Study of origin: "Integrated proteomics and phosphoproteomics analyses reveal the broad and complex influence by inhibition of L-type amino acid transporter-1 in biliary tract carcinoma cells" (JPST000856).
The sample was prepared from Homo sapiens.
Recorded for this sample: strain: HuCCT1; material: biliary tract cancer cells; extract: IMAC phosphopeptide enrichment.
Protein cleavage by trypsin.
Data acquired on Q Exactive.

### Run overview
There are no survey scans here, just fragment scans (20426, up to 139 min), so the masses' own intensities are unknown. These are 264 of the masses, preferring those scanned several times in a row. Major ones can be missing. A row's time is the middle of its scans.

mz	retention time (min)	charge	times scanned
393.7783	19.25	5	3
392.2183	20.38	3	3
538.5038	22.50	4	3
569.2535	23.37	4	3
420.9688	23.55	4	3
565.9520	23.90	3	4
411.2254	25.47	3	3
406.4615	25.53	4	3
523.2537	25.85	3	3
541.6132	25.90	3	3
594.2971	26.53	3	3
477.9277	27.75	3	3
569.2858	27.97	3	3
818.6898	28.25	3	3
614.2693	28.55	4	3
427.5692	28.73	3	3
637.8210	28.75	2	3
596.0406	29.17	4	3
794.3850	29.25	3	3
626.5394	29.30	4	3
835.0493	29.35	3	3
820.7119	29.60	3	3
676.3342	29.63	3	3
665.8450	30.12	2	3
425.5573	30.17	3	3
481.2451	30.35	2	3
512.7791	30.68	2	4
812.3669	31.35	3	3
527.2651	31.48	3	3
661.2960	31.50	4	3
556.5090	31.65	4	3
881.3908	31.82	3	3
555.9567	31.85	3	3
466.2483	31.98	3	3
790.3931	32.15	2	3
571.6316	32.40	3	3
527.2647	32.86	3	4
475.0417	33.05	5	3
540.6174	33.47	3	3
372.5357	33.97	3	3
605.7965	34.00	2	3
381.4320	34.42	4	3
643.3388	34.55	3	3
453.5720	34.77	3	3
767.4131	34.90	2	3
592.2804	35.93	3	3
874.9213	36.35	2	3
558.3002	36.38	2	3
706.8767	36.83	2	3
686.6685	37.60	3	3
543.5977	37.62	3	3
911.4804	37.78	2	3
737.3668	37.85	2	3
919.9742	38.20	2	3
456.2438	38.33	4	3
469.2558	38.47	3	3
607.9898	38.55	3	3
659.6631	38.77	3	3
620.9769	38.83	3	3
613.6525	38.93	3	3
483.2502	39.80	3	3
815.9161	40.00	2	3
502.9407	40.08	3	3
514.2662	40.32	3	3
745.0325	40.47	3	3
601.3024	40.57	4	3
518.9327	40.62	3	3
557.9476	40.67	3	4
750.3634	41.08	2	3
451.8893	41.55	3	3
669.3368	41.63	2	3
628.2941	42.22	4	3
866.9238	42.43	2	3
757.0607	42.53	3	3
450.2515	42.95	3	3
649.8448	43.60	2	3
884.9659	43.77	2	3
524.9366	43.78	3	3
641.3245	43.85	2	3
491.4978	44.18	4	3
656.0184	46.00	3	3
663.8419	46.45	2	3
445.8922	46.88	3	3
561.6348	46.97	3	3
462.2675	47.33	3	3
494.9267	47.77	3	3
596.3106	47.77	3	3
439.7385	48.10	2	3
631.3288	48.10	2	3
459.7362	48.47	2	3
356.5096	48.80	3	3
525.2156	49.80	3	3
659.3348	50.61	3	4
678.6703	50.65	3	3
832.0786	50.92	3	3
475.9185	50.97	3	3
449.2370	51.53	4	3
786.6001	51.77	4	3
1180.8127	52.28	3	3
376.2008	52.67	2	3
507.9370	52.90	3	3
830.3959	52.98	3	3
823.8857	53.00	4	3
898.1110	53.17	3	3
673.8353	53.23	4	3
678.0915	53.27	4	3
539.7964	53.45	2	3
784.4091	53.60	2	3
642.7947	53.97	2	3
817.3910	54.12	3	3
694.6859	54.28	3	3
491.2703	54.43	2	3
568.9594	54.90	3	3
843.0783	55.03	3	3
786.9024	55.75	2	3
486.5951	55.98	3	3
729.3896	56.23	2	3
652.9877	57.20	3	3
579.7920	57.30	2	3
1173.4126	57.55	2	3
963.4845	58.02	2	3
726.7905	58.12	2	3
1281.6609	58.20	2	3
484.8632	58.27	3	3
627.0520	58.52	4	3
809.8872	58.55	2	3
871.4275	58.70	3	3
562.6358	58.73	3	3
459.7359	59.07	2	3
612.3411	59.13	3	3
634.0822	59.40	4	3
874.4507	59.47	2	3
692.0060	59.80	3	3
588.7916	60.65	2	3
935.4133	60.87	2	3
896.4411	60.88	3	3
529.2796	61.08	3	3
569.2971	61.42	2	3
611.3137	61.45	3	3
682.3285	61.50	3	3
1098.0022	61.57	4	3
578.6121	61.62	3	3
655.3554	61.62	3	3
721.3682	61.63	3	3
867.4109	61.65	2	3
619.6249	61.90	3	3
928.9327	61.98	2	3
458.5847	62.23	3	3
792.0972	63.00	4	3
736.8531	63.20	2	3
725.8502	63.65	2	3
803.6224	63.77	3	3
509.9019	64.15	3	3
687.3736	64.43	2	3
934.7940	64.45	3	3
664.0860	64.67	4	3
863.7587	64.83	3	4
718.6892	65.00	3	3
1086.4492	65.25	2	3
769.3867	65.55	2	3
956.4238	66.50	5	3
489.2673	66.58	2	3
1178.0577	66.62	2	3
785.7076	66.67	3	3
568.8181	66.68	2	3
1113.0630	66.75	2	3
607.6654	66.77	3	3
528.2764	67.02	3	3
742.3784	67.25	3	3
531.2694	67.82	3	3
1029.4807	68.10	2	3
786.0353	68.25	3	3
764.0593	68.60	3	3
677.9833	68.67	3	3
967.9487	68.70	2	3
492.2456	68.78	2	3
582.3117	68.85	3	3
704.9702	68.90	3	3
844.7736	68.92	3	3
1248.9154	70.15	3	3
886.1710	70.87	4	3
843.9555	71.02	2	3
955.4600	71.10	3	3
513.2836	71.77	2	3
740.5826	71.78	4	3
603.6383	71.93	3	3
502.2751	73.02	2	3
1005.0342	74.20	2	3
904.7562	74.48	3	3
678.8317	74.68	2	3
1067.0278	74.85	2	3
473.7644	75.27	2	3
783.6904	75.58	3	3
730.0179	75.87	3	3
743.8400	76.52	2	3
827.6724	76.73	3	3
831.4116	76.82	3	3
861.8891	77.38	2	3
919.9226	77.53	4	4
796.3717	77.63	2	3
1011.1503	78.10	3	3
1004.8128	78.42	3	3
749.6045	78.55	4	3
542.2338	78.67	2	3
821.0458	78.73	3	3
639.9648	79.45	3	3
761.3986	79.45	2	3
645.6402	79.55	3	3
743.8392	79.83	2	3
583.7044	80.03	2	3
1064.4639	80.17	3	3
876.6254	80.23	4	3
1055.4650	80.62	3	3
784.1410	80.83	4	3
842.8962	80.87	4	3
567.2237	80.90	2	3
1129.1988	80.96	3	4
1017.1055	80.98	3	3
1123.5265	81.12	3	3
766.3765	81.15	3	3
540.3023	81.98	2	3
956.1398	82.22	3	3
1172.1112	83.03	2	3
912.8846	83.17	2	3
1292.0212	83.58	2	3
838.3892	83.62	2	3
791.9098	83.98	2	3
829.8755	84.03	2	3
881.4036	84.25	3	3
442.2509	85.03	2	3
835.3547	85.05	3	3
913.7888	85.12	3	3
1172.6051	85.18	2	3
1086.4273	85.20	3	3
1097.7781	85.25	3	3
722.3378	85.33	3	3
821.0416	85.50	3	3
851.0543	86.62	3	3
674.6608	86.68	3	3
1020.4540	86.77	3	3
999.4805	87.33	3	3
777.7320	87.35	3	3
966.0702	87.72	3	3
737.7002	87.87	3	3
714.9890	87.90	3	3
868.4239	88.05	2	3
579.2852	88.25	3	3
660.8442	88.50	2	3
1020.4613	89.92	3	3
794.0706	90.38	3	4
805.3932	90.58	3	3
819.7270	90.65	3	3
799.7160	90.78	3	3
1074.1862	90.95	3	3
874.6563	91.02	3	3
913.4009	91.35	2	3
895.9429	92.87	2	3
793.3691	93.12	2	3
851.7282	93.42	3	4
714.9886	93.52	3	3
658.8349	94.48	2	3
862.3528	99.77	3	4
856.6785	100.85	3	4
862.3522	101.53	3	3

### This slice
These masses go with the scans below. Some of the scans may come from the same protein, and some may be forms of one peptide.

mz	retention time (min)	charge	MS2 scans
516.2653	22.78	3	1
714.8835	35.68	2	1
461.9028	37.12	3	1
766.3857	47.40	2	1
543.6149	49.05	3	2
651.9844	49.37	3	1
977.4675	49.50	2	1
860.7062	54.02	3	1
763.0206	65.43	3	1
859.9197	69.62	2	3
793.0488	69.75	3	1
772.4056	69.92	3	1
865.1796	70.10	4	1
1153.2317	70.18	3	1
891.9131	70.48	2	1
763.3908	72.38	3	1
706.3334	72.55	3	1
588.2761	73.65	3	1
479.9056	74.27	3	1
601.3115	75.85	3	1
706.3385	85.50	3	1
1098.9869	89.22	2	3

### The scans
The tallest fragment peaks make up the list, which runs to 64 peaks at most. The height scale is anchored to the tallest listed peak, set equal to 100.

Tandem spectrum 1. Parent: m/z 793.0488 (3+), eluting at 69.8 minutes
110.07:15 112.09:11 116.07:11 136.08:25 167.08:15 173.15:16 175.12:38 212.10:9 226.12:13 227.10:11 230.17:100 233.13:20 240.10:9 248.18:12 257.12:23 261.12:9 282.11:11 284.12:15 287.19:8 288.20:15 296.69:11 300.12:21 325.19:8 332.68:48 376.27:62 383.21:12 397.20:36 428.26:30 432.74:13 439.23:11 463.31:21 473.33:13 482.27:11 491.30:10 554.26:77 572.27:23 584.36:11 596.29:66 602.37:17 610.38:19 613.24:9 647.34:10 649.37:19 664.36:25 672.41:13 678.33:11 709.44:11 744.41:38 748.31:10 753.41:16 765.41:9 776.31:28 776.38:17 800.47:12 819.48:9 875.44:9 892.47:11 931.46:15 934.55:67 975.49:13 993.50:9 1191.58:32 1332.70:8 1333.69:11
Proposed peptide: (tmt)-RYDEVPSDLPYQDT(ph)TIR [0.45]; (tmt)-RYDEVPSDLPYQDTT(ph)IR [0.40]
Localization is not certain.
Fragment assignments (first sequence): {"R-NH3 immonium": 112.09, "Y immonium": 136.08, "y1": 175.12, "tag ion": 230.17, "int PSD-H2O": 282.11, "y2": 288.20, "int PSD": 300.12, "b3++": 332.68, "b4++": 397.20, "b8++": 596.29, "b3-NH3": 647.34, "b3": 664.36, "b4-NH3": 776.38, "b5-NH3": 875.44, "b5": 892.47, "y8-H3PO4": 975.49, "b8": 1191.58}

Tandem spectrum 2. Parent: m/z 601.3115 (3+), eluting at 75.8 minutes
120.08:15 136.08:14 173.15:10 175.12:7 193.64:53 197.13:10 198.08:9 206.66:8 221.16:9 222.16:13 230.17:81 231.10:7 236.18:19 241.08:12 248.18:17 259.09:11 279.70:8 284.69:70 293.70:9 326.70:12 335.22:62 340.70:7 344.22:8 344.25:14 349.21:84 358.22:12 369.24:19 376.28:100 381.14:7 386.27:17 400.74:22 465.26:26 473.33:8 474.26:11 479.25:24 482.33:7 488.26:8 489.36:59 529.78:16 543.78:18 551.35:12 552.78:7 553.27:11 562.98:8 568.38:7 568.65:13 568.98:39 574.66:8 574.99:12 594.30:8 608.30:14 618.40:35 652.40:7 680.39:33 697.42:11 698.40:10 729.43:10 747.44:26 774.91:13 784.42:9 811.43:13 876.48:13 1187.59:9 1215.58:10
Proposed peptide: (tmt)-RIS(ph)EMEEELK(tmt) [0.99]
Fragment assignments: {"b1++": 193.64, "tag ion": 230.17, "int EE-CO": 231.10, "int EE-H2O": 241.08, "int EE": 259.09, "b3-H3PO4++": 284.69, "b4-H3PO4++": 349.21, "y1": 376.28, "b1": 386.27, "b6-H3PO4++": 479.25, "b2-NH3": 482.33, "y2": 489.36, "b7-H3PO4++": 543.78, "b3-H3PO4": 568.38, "prec-H3PO4+++": 568.65, "b8-H3PO4++": 608.30, "y3": 618.40, "b4-H3PO4": 697.42, "y4-H2O": 729.43, "y4": 747.44, "y5": 876.48, "b8-H3PO4": 1215.58}

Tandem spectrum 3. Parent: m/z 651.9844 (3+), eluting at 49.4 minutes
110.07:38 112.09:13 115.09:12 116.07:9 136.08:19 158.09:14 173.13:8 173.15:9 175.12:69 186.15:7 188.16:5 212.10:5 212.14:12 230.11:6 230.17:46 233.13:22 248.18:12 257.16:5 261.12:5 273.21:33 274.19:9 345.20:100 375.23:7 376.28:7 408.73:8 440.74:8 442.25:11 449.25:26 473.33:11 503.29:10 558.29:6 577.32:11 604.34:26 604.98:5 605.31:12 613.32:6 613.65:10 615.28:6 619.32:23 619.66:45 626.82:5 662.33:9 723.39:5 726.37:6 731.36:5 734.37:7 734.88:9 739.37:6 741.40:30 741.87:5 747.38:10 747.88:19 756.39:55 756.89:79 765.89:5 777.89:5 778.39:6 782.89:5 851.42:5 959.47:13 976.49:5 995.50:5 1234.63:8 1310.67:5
Proposed peptide: (tmt)-DPYGS(ph)LDRHTQTVR [0.99]
Fragment assignments: {"H immonium": 110.07, "R-NH3 immonium": 112.09, "Y immonium": 136.08, "y1-NH3": 158.09, "y1": 175.12, "int TQ-H2O": 212.10, "int TQ": 230.11, "tag ion": 230.17, "int PY-CO": 233.13, "y2-NH3": 257.16, "int PY": 261.12, "y2": 274.19, "b1": 345.20, "y3": 375.23, "y7-NH3++": 440.74, "b2": 442.25, "y7++": 449.25, "y4": 503.29, "b8-H3PO4++": 558.29, "a3": 577.32, "y5": 604.34, "b3": 605.31, "prec-H3PO4+++": 619.32, "prec-H3PO4+++ iso1": 619.66, "b4": 662.33, "y6-H2O": 723.39, "b5-H3PO4": 731.36, "y6": 741.40, "y13-H3PO4++": 756.39, "y13-H3PO4++ iso1": 756.89, "b7-H3PO4": 959.47, "y8-NH3": 995.50}

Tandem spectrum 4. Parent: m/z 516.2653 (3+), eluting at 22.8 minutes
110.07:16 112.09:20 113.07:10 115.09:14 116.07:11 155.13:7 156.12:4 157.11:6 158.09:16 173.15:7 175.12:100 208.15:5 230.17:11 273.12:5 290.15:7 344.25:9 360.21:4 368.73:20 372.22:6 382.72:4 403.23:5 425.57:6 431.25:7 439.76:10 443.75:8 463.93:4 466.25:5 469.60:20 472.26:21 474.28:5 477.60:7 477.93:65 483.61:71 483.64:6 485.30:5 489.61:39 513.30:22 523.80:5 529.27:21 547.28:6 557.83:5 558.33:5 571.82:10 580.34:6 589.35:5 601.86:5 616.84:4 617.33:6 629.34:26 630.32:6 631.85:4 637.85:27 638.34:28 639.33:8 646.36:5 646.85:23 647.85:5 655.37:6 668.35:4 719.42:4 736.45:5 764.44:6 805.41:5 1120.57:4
Proposed peptide: (tmt)-RGSPHRGS(ph)LDR [0.99]
Fragment assignments: {"H immonium": 110.07, "R-NH3 immonium": 112.09, "y1-H2O": 157.11, "y1-NH3": 158.09, "y1": 175.12, "tag ion": 230.17, "y2-NH3": 273.12, "y2": 290.15, "b5++": 382.72, "y3": 403.23, "y4-H3PO4": 472.26, "prec-H3PO4+++": 483.61, "b3-NH3": 513.30, "b8-H3PO4++": 523.80, "y5-H3PO4": 529.27, "b9-H3PO4++": 580.34, "b10-H3PO4++": 637.85, "a5": 736.45, "b5": 764.44}

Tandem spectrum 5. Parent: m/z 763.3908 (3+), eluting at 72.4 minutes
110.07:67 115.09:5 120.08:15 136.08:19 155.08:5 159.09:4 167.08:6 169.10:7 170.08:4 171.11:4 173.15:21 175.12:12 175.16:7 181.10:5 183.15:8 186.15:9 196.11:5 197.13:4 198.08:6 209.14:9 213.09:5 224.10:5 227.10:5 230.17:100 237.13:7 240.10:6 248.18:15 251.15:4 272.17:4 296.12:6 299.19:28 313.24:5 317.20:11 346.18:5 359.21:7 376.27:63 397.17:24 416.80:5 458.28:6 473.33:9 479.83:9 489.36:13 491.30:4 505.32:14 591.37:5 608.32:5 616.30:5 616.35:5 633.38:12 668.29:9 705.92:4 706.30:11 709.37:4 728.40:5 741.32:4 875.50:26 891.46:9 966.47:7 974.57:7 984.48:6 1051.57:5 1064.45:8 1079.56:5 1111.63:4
Proposed peptide: (tmt)-S(ph)PPDTQEIHVIEQEK(tmt) [0.99]
Fragment assignments: {"H immonium": 110.07, "tag ion": 230.17, "y1": 376.27, "b1": 397.17, "y2": 505.32, "b4-H3PO4": 608.32, "y3-NH3": 616.35, "y3": 633.38, "int PPDTQE": 668.29, "b4": 706.30, "b5-H3PO4": 709.37, "y5": 875.50, "b7-H3PO4": 966.47, "y6": 974.57, "b7": 1064.45, "b8-H3PO4": 1079.56, "y7": 1111.63}

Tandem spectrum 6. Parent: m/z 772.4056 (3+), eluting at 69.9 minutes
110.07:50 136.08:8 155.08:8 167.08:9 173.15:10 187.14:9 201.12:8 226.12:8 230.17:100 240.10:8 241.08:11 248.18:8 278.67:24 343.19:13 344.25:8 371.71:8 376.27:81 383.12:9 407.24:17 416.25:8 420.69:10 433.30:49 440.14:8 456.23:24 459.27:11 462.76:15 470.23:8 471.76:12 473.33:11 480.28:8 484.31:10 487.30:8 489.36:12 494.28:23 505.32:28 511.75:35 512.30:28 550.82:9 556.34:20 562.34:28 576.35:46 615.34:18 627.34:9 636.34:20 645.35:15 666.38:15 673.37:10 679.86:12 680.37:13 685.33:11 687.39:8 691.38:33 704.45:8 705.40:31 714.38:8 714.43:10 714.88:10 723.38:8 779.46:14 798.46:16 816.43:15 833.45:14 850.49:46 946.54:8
Proposed peptide: (tmt)-RSTQ(deam)GVT(ph)LTDLQEAEK(tmt) [0.85]
Fragment assignments: {"tag ion": 230.17, "b3-H2O++": 278.67, "b4-H2O++": 343.19, "b5-H2O++": 371.71, "y1": 376.27, "b7-H3PO4++": 471.76, "y2-H2O": 487.30, "y2": 505.32, "b7-H2O++": 511.75, "b3-H2O": 556.34, "y3": 576.35, "b10-H3PO4++": 636.34, "y10-H3PO4++": 679.86, "y10-H3PO4++ iso1": 680.37, "b10++": 685.33, "y4-H2O": 687.39, "y4": 705.40, "y5-NH3": 816.43, "y5": 833.45, "y6": 946.54}

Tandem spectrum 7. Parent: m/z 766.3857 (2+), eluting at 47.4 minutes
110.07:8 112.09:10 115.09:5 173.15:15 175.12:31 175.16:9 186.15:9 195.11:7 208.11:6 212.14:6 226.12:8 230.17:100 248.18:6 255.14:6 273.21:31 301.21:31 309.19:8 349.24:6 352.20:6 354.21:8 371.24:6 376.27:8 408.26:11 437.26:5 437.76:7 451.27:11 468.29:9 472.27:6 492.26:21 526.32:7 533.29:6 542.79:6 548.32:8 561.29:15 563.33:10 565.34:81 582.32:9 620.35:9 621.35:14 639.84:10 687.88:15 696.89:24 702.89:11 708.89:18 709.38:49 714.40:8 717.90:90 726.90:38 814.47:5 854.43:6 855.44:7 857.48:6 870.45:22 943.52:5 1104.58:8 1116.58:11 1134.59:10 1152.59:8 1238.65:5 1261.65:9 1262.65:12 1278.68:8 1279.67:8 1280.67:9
Proposed peptide: (tmt)-FDS(ph)PRGPPPPR [0.90]
Fragment assignments: {"R-NH3 immonium": 112.09, "y1": 175.12, "tag ion": 230.17, "y2-NH3": 255.14, "a1": 349.24, "y3-NH3": 352.20, "y8++": 437.26, "b2": 492.26, "b8-H3PO4++": 533.29, "b3-H3PO4": 561.29, "y5": 563.33, "y6": 620.35}

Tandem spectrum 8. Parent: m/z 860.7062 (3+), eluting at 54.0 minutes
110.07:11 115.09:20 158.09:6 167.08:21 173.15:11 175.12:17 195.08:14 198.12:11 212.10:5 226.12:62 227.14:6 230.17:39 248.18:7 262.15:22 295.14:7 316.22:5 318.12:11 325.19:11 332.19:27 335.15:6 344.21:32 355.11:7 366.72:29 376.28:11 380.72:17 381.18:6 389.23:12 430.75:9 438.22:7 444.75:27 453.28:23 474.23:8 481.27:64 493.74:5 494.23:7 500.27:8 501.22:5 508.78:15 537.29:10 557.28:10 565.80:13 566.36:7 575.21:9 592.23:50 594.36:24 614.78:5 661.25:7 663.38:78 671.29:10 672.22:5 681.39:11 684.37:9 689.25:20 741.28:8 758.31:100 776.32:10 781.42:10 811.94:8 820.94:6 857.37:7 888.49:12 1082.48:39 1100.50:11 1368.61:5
Proposed peptide: (tmt)-NHLS(ph)PQQGGATPQVPS(ph)PC(cam)C(cam)R [0.99]
Fragment assignments: {"H immonium": 110.07, "y1-NH3": 158.09, "y1": 175.12, "int PQ-CO": 198.12, "int PQ": 226.12, "tag ion": 230.17, "a1": 316.22, "y2-NH3": 318.12, "int PQV": 325.19, "b4-H3PO4++": 332.19, "y2": 335.15, "b1": 344.21, "b5-H3PO4++": 380.72, "b4++": 381.18, "b6-H3PO4++": 444.75, "a2": 453.28, "b2": 481.27, "b6++": 493.74, "b6++ iso1": 494.23, "b7-H3PO4++": 508.78, "b8-H3PO4++": 537.29, "b9-H3PO4++": 565.80, "a3": 566.36, "y4-NH3": 575.21, "y4": 592.23, "b3": 594.36, "b9++": 614.78, "y5-H3PO4": 661.25, "b4-H3PO4": 663.38, "y6-H3PO4": 758.31, "y7-H3PO4": 857.37, "b6-H3PO4": 888.49, "y9-H3PO4": 1082.48, "y13-H3PO4": 1368.61}

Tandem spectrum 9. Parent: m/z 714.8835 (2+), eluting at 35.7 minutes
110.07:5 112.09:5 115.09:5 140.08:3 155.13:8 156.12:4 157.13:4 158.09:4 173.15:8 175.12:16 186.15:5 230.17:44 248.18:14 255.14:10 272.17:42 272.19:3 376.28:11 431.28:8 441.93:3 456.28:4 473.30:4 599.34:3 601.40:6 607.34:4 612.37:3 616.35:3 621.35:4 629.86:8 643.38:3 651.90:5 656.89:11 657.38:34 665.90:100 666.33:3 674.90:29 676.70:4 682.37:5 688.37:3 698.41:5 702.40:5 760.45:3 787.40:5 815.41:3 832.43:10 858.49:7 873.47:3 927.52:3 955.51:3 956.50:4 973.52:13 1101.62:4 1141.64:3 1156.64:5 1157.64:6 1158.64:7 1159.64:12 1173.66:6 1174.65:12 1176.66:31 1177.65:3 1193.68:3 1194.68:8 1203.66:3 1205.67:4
Proposed peptide: (tmt)-GELQC(cam)RSPPR [0.65]
Fragment assignments: {"R-NH3 immonium": 112.09, "y1-NH3": 158.09, "y1": 175.12, "tag ion": 230.17, "y2-NH3": 255.14, "y2": 272.17, "y5": 612.37, "b4": 657.38, "b6-H2O": 955.51, "b6-NH3": 956.50, "b6": 973.52}

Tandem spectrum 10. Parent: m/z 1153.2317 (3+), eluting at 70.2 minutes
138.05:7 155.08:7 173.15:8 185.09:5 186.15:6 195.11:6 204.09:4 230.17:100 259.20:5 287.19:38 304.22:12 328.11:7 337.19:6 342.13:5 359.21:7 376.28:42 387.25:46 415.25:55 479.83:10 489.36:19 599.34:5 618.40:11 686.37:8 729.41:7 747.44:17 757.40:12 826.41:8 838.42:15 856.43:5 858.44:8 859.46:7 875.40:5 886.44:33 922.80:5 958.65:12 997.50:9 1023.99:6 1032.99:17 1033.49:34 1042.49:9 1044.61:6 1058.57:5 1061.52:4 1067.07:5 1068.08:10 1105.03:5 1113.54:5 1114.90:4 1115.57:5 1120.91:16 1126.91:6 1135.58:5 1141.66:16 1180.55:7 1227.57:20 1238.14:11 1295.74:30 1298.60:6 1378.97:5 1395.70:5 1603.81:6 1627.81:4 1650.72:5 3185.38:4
Proposed peptide: (tmt)-GQPSSAEPEDAAGS(ph)RQGLDGPPPTVEELK(tmt) [0.99]
Fragment assignments: {"int GP": 155.08, "int PS": 185.09, "int PP": 195.11, "tag ion": 230.17, "a1": 259.20, "b1": 287.19, "int PED": 342.13, "y1": 376.28, "a2": 387.25, "b2": 415.25, "y2": 489.36, "b4": 599.34, "y3": 618.40, "b5": 686.37, "a6": 729.41, "y4": 747.44, "b6": 757.40, "b7": 886.44, "b19-H3PO4++": 1032.99, "b19-H3PO4++ iso1": 1033.49, "y7": 1044.61, "y19-H3PO4++": 1067.07, "y8": 1141.66, "b10": 1227.57, "y10": 1295.74, "b11": 1298.60}

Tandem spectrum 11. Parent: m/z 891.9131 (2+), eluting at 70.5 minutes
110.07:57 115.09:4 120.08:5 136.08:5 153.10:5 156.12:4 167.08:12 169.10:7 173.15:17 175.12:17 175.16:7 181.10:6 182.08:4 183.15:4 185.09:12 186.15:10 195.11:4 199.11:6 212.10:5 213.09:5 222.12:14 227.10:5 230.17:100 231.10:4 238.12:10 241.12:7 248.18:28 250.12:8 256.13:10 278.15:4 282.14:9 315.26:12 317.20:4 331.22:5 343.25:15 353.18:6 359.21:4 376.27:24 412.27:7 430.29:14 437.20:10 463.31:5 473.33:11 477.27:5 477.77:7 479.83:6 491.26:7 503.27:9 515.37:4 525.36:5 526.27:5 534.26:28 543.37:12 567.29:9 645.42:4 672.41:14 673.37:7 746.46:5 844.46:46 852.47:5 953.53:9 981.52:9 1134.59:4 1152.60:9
Proposed peptide: (tmt)-LSLEGDHST(ph)PPSAY [0.70]; (tmt)-LSLEGDHS(ph)TPPSAY [0.30]
Localization is not certain.
Fragment assignments (first sequence): {"H immonium": 110.07, "Y immonium": 136.08, "y1": 182.08, "tag ion": 230.17, "int PSA-H2O": 238.12, "int PSA": 256.13, "int PPS": 282.14, "a1": 315.26, "b1": 343.25, "int PPSA": 353.18, "b2-H2O": 412.27, "b2": 430.29, "y4": 437.20, "b7++": 491.26, "a3": 515.37, "b3-H2O": 525.36, "y5": 534.26, "b3": 543.37, "b4": 672.41, "b6": 844.46, "a7": 953.53, "b7": 981.52}

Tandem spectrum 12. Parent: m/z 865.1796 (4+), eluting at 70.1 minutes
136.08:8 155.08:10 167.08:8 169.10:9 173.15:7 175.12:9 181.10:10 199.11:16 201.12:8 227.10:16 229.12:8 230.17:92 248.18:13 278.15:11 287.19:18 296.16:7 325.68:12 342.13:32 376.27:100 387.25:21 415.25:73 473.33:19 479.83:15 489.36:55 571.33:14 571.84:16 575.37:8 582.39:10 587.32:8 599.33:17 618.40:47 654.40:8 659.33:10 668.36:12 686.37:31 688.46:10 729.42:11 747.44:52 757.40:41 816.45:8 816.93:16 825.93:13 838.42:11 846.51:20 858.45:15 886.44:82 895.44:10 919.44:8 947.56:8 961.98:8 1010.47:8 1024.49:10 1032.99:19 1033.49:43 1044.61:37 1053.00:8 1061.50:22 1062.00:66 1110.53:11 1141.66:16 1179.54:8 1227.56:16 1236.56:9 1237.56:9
Same neutral mass as scan 10, in a different charge state and at about the same time. The peaks in common include scan 10's b7, b10, y1, y2, y3, y4, y7 and y8.
Proposed peptide: (tmt)-GQPSSAEPEDAAGS(ph)RQGLDGPPPTVEELK(tmt) [0.99]
Fragment assignments: {"int GP": 155.08, "int PT-H2O": 181.10, "int PT": 199.11, "int TV": 201.12, "int EP": 227.10, "int LD": 229.12, "tag ion": 230.17, "int PPT-H2O": 278.15, "b1": 287.19, "int PPT": 296.16, "int PED": 342.13, "y1": 376.27, "a2": 387.25, "b2": 415.25, "y2": 489.36, "y8++": 571.33, "y8++ iso1": 571.84, "b4": 599.33, "y3": 618.40, "b5-H2O": 668.36, "b5": 686.37, "y4": 747.44, "b6": 757.40, "y5": 846.51, "a7": 858.45, "b7": 886.44, "y6": 947.56, "b19-H3PO4++": 1032.99, "b19-H3PO4++ iso1": 1033.49, "y7": 1044.61, "b20-H3PO4++": 1061.50, "y8": 1141.66, "b10": 1227.56}

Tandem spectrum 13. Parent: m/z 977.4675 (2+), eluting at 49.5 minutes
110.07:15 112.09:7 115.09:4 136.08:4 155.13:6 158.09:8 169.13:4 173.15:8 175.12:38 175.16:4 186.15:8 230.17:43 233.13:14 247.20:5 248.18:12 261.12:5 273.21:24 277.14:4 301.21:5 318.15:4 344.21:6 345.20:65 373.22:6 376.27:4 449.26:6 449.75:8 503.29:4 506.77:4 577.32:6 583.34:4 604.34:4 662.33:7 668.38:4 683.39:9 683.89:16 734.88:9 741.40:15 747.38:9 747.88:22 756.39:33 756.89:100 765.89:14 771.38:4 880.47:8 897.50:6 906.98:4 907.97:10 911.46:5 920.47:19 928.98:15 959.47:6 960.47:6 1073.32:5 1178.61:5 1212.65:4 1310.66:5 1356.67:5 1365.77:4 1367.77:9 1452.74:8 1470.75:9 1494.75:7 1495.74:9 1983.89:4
The same neutral mass as scan 3, in a different charge state and at about the same time. Recurring here: that scan's b1, b4, y1, y4, y5, y6 and y7++.
Proposed peptide: (tmt)-DPYGS(ph)LDRHTQTVR [0.90]
Fragment assignments: {"H immonium": 110.07, "R-NH3 immonium": 112.09, "Y immonium": 136.08, "y1-NH3": 158.09, "y1": 175.12, "tag ion": 230.17, "int PYG": 318.15, "b1": 345.20, "y7++": 449.26, "y4": 503.29, "y8++": 506.77, "a3": 577.32, "y5": 604.34, "b4": 662.33, "y6": 741.40, "y13-H3PO4++": 756.39, "y7-NH3": 880.47, "y7": 897.50, "b7-H3PO4": 959.47, "b7-H3PO4 iso1": 960.47}

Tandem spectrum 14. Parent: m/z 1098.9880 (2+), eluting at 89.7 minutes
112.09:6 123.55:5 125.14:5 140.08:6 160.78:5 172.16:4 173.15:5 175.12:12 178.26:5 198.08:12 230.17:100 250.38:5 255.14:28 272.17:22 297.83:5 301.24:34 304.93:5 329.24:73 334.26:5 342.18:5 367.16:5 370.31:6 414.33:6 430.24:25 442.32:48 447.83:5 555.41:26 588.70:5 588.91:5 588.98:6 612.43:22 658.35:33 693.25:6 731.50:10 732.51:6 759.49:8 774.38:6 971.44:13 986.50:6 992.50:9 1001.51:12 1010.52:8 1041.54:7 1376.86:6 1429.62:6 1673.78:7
Proposed peptide: (tmt)-VLLGFS(ph)SDES(ph)DVEASPR [0.50]; (tmt)-VLLGFSS(ph)DES(ph)DVEASPR [0.35]; (tmt)-VLLGFS(ph)S(ph)DESDVEASPR [0.10]
Localization is not certain.
Fragment assignments (first sequence): {"R-NH3 immonium": 112.09, "y1": 175.12, "tag ion": 230.17, "y2-NH3": 255.14, "y2": 272.17, "a1": 301.24, "b1": 329.24, "y3-NH3": 342.18, "a2": 414.33, "y4": 430.24, "b2": 442.32, "b3": 555.41, "b4": 612.43, "y6": 658.35, "a5": 731.50, "b5": 759.49, "y9-H3PO4": 971.44}

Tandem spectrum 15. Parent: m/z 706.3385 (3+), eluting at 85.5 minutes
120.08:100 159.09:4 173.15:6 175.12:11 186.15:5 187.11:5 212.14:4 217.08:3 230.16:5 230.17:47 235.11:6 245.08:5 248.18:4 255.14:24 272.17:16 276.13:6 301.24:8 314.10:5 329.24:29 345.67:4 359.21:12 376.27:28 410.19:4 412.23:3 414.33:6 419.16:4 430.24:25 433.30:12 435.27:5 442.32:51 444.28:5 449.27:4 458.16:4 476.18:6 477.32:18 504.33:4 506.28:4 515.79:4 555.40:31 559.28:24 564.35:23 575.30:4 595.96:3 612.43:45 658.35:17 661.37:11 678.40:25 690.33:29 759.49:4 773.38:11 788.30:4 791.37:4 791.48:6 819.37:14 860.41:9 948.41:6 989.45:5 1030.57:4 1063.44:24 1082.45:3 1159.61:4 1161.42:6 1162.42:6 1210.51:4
Proposed peptide: (tmt)-VLLGFSS(ph)DESDVEASPR [0.50]; (tmt)-VLLGFS(ph)SDESDVEASPR [0.45]
Localization is not certain.
Fragment assignments (first sequence): {"F immonium": 120.08, "y1": 175.12, "int ES": 217.08, "tag ion": 230.17, "int FS": 235.11, "int DE": 245.08, "y2-NH3": 255.14, "y2": 272.17, "a1": 301.24, "b1": 329.24, "y4-H2O": 412.23, "a2": 414.33, "y4": 430.24, "b2": 442.32, "b3": 555.40, "y5": 559.28, "b4": 612.43, "y6": 658.35, "b5": 759.49, "y7": 773.38, "y8": 860.41, "y9": 989.45, "b8-H3PO4": 1030.57, "b9-H3PO4": 1159.61}

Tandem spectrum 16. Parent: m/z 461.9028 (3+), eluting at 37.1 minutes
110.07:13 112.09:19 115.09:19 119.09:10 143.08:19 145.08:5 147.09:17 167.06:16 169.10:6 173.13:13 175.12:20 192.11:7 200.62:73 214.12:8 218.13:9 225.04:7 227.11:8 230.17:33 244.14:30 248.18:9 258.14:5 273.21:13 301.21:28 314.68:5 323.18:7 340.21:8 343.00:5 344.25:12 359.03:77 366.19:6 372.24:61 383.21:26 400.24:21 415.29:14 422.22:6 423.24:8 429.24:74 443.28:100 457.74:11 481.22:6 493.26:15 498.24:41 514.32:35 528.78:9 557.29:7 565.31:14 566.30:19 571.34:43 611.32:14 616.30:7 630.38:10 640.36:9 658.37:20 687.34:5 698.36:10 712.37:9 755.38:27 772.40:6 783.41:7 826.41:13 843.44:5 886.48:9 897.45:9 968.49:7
Proposed peptide: (tmt)-AAAAGSLDRS(ph)R [0.99]
Fragment assignments: {"R-NH3 immonium": 112.09, "int AA-CO": 115.09, "int AA": 143.08, "y1": 175.12, "y3-H3PO4++": 200.62, "int AAA": 214.12, "tag ion": 230.17, "y2-H3PO4": 244.14, "y4-H3PO4++": 258.14, "a1": 273.21, "b1": 301.21, "y5-H3PO4++": 314.68, "a2": 344.25, "b2": 372.24, "y3-H3PO4": 400.24, "a3": 415.29, "y8-H3PO4++": 422.22, "prec-H3PO4+++": 429.24, "b3": 443.28, "y9-H3PO4++": 457.74, "y10-H3PO4++": 493.26, "b4": 514.32, "b5": 571.34, "a6": 630.38, "b6-H2O": 640.36, "b6": 658.37, "y7-H3PO4": 772.40, "y8-H3PO4": 843.44, "b8": 886.48}

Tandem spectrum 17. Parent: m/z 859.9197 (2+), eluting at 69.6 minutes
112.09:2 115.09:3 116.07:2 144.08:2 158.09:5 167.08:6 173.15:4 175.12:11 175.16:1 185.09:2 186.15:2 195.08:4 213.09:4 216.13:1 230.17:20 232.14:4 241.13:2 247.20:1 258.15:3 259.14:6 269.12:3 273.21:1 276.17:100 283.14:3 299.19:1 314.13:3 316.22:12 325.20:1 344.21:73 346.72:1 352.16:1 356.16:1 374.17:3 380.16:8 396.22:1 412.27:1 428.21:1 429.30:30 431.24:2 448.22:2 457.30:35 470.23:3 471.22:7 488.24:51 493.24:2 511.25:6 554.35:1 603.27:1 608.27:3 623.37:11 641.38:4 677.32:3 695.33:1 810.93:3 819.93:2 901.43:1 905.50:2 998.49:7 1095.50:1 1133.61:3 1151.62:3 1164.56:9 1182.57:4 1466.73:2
Proposed peptide: (tmt)-NIPS(ph)PGQLDPDTR [0.99]
Fragment assignments: {"R-NH3 immonium": 112.09, "y1-NH3": 158.09, "y1": 175.12, "int DP-CO": 185.09, "int DP": 213.09, "tag ion": 230.17, "y2-H2O": 258.15, "y2-NH3": 259.14, "y2": 276.17, "int PGQ": 283.14, "int PDT": 314.13, "a1": 316.22, "b1": 344.21, "y3-NH3": 374.17, "int PGQL": 396.22, "a2": 429.30, "b2": 457.30, "y4-H2O": 470.23, "y4-NH3": 471.22, "y4": 488.24, "int PGQLD": 511.25, "b3": 554.35, "y5": 603.27, "b4-H3PO4": 623.37, "prec-H3PO4++": 810.93, "y8": 901.43, "b7-H3PO4": 905.50, "y9": 998.49, "b9-H3PO4": 1133.61, "y11-H3PO4": 1164.56}

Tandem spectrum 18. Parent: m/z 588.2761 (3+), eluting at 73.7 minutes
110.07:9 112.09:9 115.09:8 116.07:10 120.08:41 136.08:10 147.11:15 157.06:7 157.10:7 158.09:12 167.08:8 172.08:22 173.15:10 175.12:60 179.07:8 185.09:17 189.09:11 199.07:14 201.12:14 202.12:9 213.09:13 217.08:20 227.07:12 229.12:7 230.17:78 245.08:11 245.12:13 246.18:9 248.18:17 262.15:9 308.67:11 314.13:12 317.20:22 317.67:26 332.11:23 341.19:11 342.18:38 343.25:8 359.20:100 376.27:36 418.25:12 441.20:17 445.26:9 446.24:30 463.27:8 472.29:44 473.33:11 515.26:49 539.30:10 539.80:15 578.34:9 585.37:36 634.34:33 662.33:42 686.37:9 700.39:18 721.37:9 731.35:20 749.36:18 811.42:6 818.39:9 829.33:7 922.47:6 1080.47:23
Proposed peptide: (tmt)-SES(ph)FSSEDLIPSR [0.98]
Fragment assignments: {"R-NH3 immonium": 112.09, "F immonium": 120.08, "int PS-CO": 157.10, "y1-NH3": 158.09, "int PS-H2O": 167.08, "y1": 175.12, "int PS": 185.09, "int SE-CO": 189.09, "int SE-H2O": 199.07, "int DL-CO": 201.12, "int SE": 217.08, "int ED-H2O": 227.07, "int DL": 229.12, "tag ion": 230.17, "int ED": 245.08, "y2-NH3": 245.12, "y2": 262.15, "b1": 317.20, "int SED": 332.11, "y3-H2O": 341.19, "y3-NH3": 342.18, "y3": 359.20, "a2": 418.25, "b2": 446.24, "y4": 472.29, "b3-H3PO4": 515.26, "y5": 585.37, "b4-H3PO4": 662.33, "y6": 700.39, "b5-H3PO4": 749.36, "y7-H2O": 811.42, "b5-H2O": 829.33, "b8-H3PO4": 1080.47}

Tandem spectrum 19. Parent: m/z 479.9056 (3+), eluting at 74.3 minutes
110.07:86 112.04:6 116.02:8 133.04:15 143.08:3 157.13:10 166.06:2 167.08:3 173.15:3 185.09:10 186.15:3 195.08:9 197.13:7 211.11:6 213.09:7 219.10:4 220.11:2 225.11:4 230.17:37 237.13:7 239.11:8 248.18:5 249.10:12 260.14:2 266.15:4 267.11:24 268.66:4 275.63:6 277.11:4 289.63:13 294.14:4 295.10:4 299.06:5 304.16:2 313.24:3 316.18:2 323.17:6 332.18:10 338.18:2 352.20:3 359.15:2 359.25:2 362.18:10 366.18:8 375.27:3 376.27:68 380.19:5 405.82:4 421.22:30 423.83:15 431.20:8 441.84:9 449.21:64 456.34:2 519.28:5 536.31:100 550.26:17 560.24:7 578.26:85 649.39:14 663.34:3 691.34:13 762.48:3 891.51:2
Proposed peptide: (ac)-S(ph)TVHEILC(cam)K(tmt) [0.80]; (ac)-ST(ph)VHEILC(cam)K(tmt) [0.15]
Localization is not certain.
Fragment assignments (first sequence): {"H immonium": 110.07, "C(cam) immonium": 133.04, "b2-H3PO4": 213.09, "b4-H3PO4++": 225.11, "tag ion": 230.17, "int VH": 237.13, "int HE-CO": 239.11, "int HE-H2O": 249.10, "y2-NH3++": 260.14, "int HE": 267.11, "y2++": 268.66, "b5-H3PO4++": 289.63, "int TVH": 338.18, "y1-NH3": 359.25, "int HEI-H2O": 362.18, "int VHE": 366.18, "y1": 376.27, "int HEI": 380.19, "b4-H3PO4": 449.21, "y2-NH3": 519.28, "y2": 536.31, "b5-H3PO4": 578.26, "y3": 649.39, "b6-H3PO4": 691.34, "y4": 762.48, "y5": 891.51}

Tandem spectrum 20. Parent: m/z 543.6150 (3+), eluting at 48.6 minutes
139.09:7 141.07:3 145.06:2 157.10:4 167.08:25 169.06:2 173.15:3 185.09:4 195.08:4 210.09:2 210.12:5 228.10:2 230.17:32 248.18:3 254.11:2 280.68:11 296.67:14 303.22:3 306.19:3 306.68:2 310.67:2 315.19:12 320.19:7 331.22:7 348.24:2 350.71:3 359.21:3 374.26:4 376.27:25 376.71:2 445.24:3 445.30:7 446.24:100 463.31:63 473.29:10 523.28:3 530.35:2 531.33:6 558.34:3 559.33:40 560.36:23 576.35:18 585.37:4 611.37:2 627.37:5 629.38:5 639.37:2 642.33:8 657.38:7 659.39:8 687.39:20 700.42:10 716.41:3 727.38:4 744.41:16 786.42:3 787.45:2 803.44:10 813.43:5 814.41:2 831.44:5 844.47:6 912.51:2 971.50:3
Proposed peptide: (tmt)-TDLQGSAS(ph)PSK(tmt) [0.99]
Fragment assignments: {"int GS": 145.06, "int PS-CO": 157.10, "int PS-H2O": 167.08, "int PS": 185.09, "tag ion": 230.17, "y3++": 280.68, "a1": 303.22, "y4-H3PO4++": 315.19, "b1": 331.22, "y5-H3PO4++": 350.71, "y1": 376.27, "y2-H2O": 445.30, "b2": 446.24, "y2": 463.31, "a3": 531.33, "b3": 559.33, "y3": 560.36, "y4-H3PO4": 629.38, "a4": 659.39, "b4": 687.39, "y5-H3PO4": 700.42, "a5": 716.41, "b5-NH3": 727.38, "b5": 744.41, "y6-H3PO4": 787.45, "a6": 803.44, "b6-H2O": 813.43, "b6-NH3": 814.41, "b6": 831.44, "y7-H3PO4": 844.47, "b8-H3PO4": 971.50}

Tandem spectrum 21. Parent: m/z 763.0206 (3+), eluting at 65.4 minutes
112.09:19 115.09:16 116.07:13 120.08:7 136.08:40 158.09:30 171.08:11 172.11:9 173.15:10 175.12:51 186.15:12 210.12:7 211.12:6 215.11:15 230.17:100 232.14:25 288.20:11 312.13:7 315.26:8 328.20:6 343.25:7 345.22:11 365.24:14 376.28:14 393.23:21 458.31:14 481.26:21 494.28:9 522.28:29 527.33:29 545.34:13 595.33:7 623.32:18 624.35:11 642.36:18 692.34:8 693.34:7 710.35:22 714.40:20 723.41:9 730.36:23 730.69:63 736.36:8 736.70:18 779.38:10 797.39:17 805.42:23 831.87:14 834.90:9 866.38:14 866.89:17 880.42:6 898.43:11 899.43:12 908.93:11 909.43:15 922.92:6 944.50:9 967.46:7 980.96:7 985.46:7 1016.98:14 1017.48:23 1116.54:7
Proposed peptide: (tmt)-YETSSTSAGDRYDS(ph)LLGR [0.99]
Fragment assignments: {"R-NH3 immonium": 112.09, "Y immonium": 136.08, "y1-NH3": 158.09, "y1": 175.12, "y2-NH3": 215.11, "tag ion": 230.17, "y2": 232.14, "y3-NH3": 328.20, "y3": 345.22, "a1": 365.24, "b1": 393.23, "y4": 458.31, "y8-H3PO4++": 481.26, "a2": 494.28, "b2": 522.28, "y5-H3PO4": 527.33, "a3": 595.33, "b3": 623.32, "y6-H3PO4": 642.36, "b4-H2O": 692.34, "b4": 710.35, "prec-H3PO4+++": 730.36, "b5-H2O": 779.38, "b5": 797.39, "y7-H3PO4": 805.42, "b13++": 831.87, "b14-H3PO4++": 866.38, "b14-H3PO4++ iso1": 866.89, "b6-H2O": 880.42, "b6": 898.43, "b15-H3PO4++": 922.92, "b7-H2O": 967.46, "b7": 985.46}

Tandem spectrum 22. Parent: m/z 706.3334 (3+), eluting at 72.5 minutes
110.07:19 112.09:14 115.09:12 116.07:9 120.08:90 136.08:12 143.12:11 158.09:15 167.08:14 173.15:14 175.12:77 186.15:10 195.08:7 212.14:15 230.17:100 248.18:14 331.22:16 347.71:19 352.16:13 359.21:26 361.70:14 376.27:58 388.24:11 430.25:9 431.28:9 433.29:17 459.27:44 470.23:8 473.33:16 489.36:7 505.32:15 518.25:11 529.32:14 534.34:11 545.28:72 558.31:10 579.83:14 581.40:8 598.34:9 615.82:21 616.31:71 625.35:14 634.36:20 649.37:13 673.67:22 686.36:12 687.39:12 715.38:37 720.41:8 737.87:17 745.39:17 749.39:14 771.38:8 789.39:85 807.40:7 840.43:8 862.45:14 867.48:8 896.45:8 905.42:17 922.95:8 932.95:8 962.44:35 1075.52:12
Proposed peptide: (tmt)-EADAVFPRDPYGS(ph)LDR [0.99]
Fragment assignments: {"R-NH3 immonium": 112.09, "F immonium": 120.08, "Y immonium": 136.08, "y1-NH3": 158.09, "y1": 175.12, "tag ion": 230.17, "a1": 331.22, "b1": 359.21, "b2": 430.25, "b3": 545.28, "b8++": 558.31, "b9++": 615.82, "b4": 616.31, "prec-H3PO4+++": 673.67, "a5": 687.39, "b5": 715.38, "y13-H3PO4++": 737.87, "y7-H3PO4": 789.39, "b6": 862.45, "b14-H2O++": 905.42, "b15-H3PO4++": 922.95}

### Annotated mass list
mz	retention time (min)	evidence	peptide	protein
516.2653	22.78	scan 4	(tmt)-RGSPHRGS(ph)LDR	CCDC88C
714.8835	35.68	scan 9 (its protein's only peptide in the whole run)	(tmt)-GELQC(cam)RSPPR (uncertain)	TBC1D10A, if the peptide is right (rests on one peptide)
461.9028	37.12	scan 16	(tmt)-AAAAGSLDRS(ph)R	LEMD3
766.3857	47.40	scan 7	(tmt)-FDS(ph)PRGPPPPR	SENP3
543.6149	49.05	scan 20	(tmt)-TDLQGSAS(ph)PSK(tmt)	PACS1
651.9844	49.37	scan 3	(tmt)-DPYGS(ph)LDRHTQTVR	MARVELD2
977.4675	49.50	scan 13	(tmt)-DPYGS(ph)LDRHTQTVR	MARVELD2
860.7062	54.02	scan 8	(tmt)-NHLS(ph)PQQGGATPQVPS(ph)PC(cam)C(cam)R	SENP3
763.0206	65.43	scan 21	(tmt)-YETSSTSAGDRYDS(ph)LLGR	PPP1R12A
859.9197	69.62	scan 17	(tmt)-NIPS(ph)PGQLDPDTR	CHD7
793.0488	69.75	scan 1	(tmt)-RYDEVPSDLPYQDT(ph)TIR (site uncertain)	MARVELD2
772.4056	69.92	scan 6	(tmt)-RSTQ(deam)GVT(ph)LTDLQEAEK(tmt)	PPP1R12A
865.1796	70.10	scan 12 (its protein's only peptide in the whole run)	(tmt)-GQPSSAEPEDAAGS(ph)RQGLDGPPPTVEELK(tmt)	TNFAIP2 (rests on one peptide)
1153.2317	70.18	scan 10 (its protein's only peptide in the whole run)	(tmt)-GQPSSAEPEDAAGS(ph)RQGLDGPPPTVEELK(tmt)	TNFAIP2 (rests on one peptide)
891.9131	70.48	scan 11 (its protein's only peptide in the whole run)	(tmt)-LSLEGDHST(ph)PPSAY (site uncertain)	ANXA2 (or a close relative) (rests on one peptide)
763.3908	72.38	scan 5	(tmt)-S(ph)PPDTQEIHVIEQEK(tmt)	AHCTF1
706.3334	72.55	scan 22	(tmt)-EADAVFPRDPYGS(ph)LDR	MARVELD2
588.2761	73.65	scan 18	(tmt)-SES(ph)FSSEDLIPSR	CCDC88C
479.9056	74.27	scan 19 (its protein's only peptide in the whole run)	(ac)-S(ph)TVHEILC(cam)K(tmt) (site uncertain)	ANXA2 (or a close relative) (rests on one peptide)
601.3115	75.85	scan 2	(tmt)-RIS(ph)EMEEELK(tmt)	PPP1R12A
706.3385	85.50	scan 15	(tmt)-VLLGFSS(ph)DESDVEASPR (site uncertain)	LEMD3
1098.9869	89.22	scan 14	(tmt)-VLLGFS(ph)SDES(ph)DVEASPR (site uncertain)	LEMD3

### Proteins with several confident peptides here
- Scans 1, 3, 13 and 22: 3 peptides of MARVEL domain-containing protein 2 (MARVELD2, Q8N4S9). These scans cover residues 13-29 and 149-170 of its 558 residues.
- Scans 2, 6 and 21: 3 peptides of Protein phosphatase 1 regulatory subunit 12A (PPP1R12A, O14974). These scans cover residues 694-709, 890-907 and 993-1002 of its 1030 residues.
- Scans 4 and 18: 2 peptides of Protein Daple (CCDC88C, Q9P219). These scans cover residues 1489-1499 and 1599-1611 of its 2028 residues.
- Scans 7 and 8: 2 peptides of Sentrin-specific protease 3 (SENP3, Q9H4L4). These scans cover residues 166-196 of its 574 residues.
- Scans 11 and 19: 2 peptides of Annexin A2 (ANXA2, P07355). These scans cover residues 2-24 of its 339 residues. Each could also come from a close relative.
- Scans 14, 15 and 16: 2 peptides of Inner nuclear membrane protein Man1 (LEMD3, Q9Y2U8). These scans cover residues 135-151 and 322-332 of its 911 residues.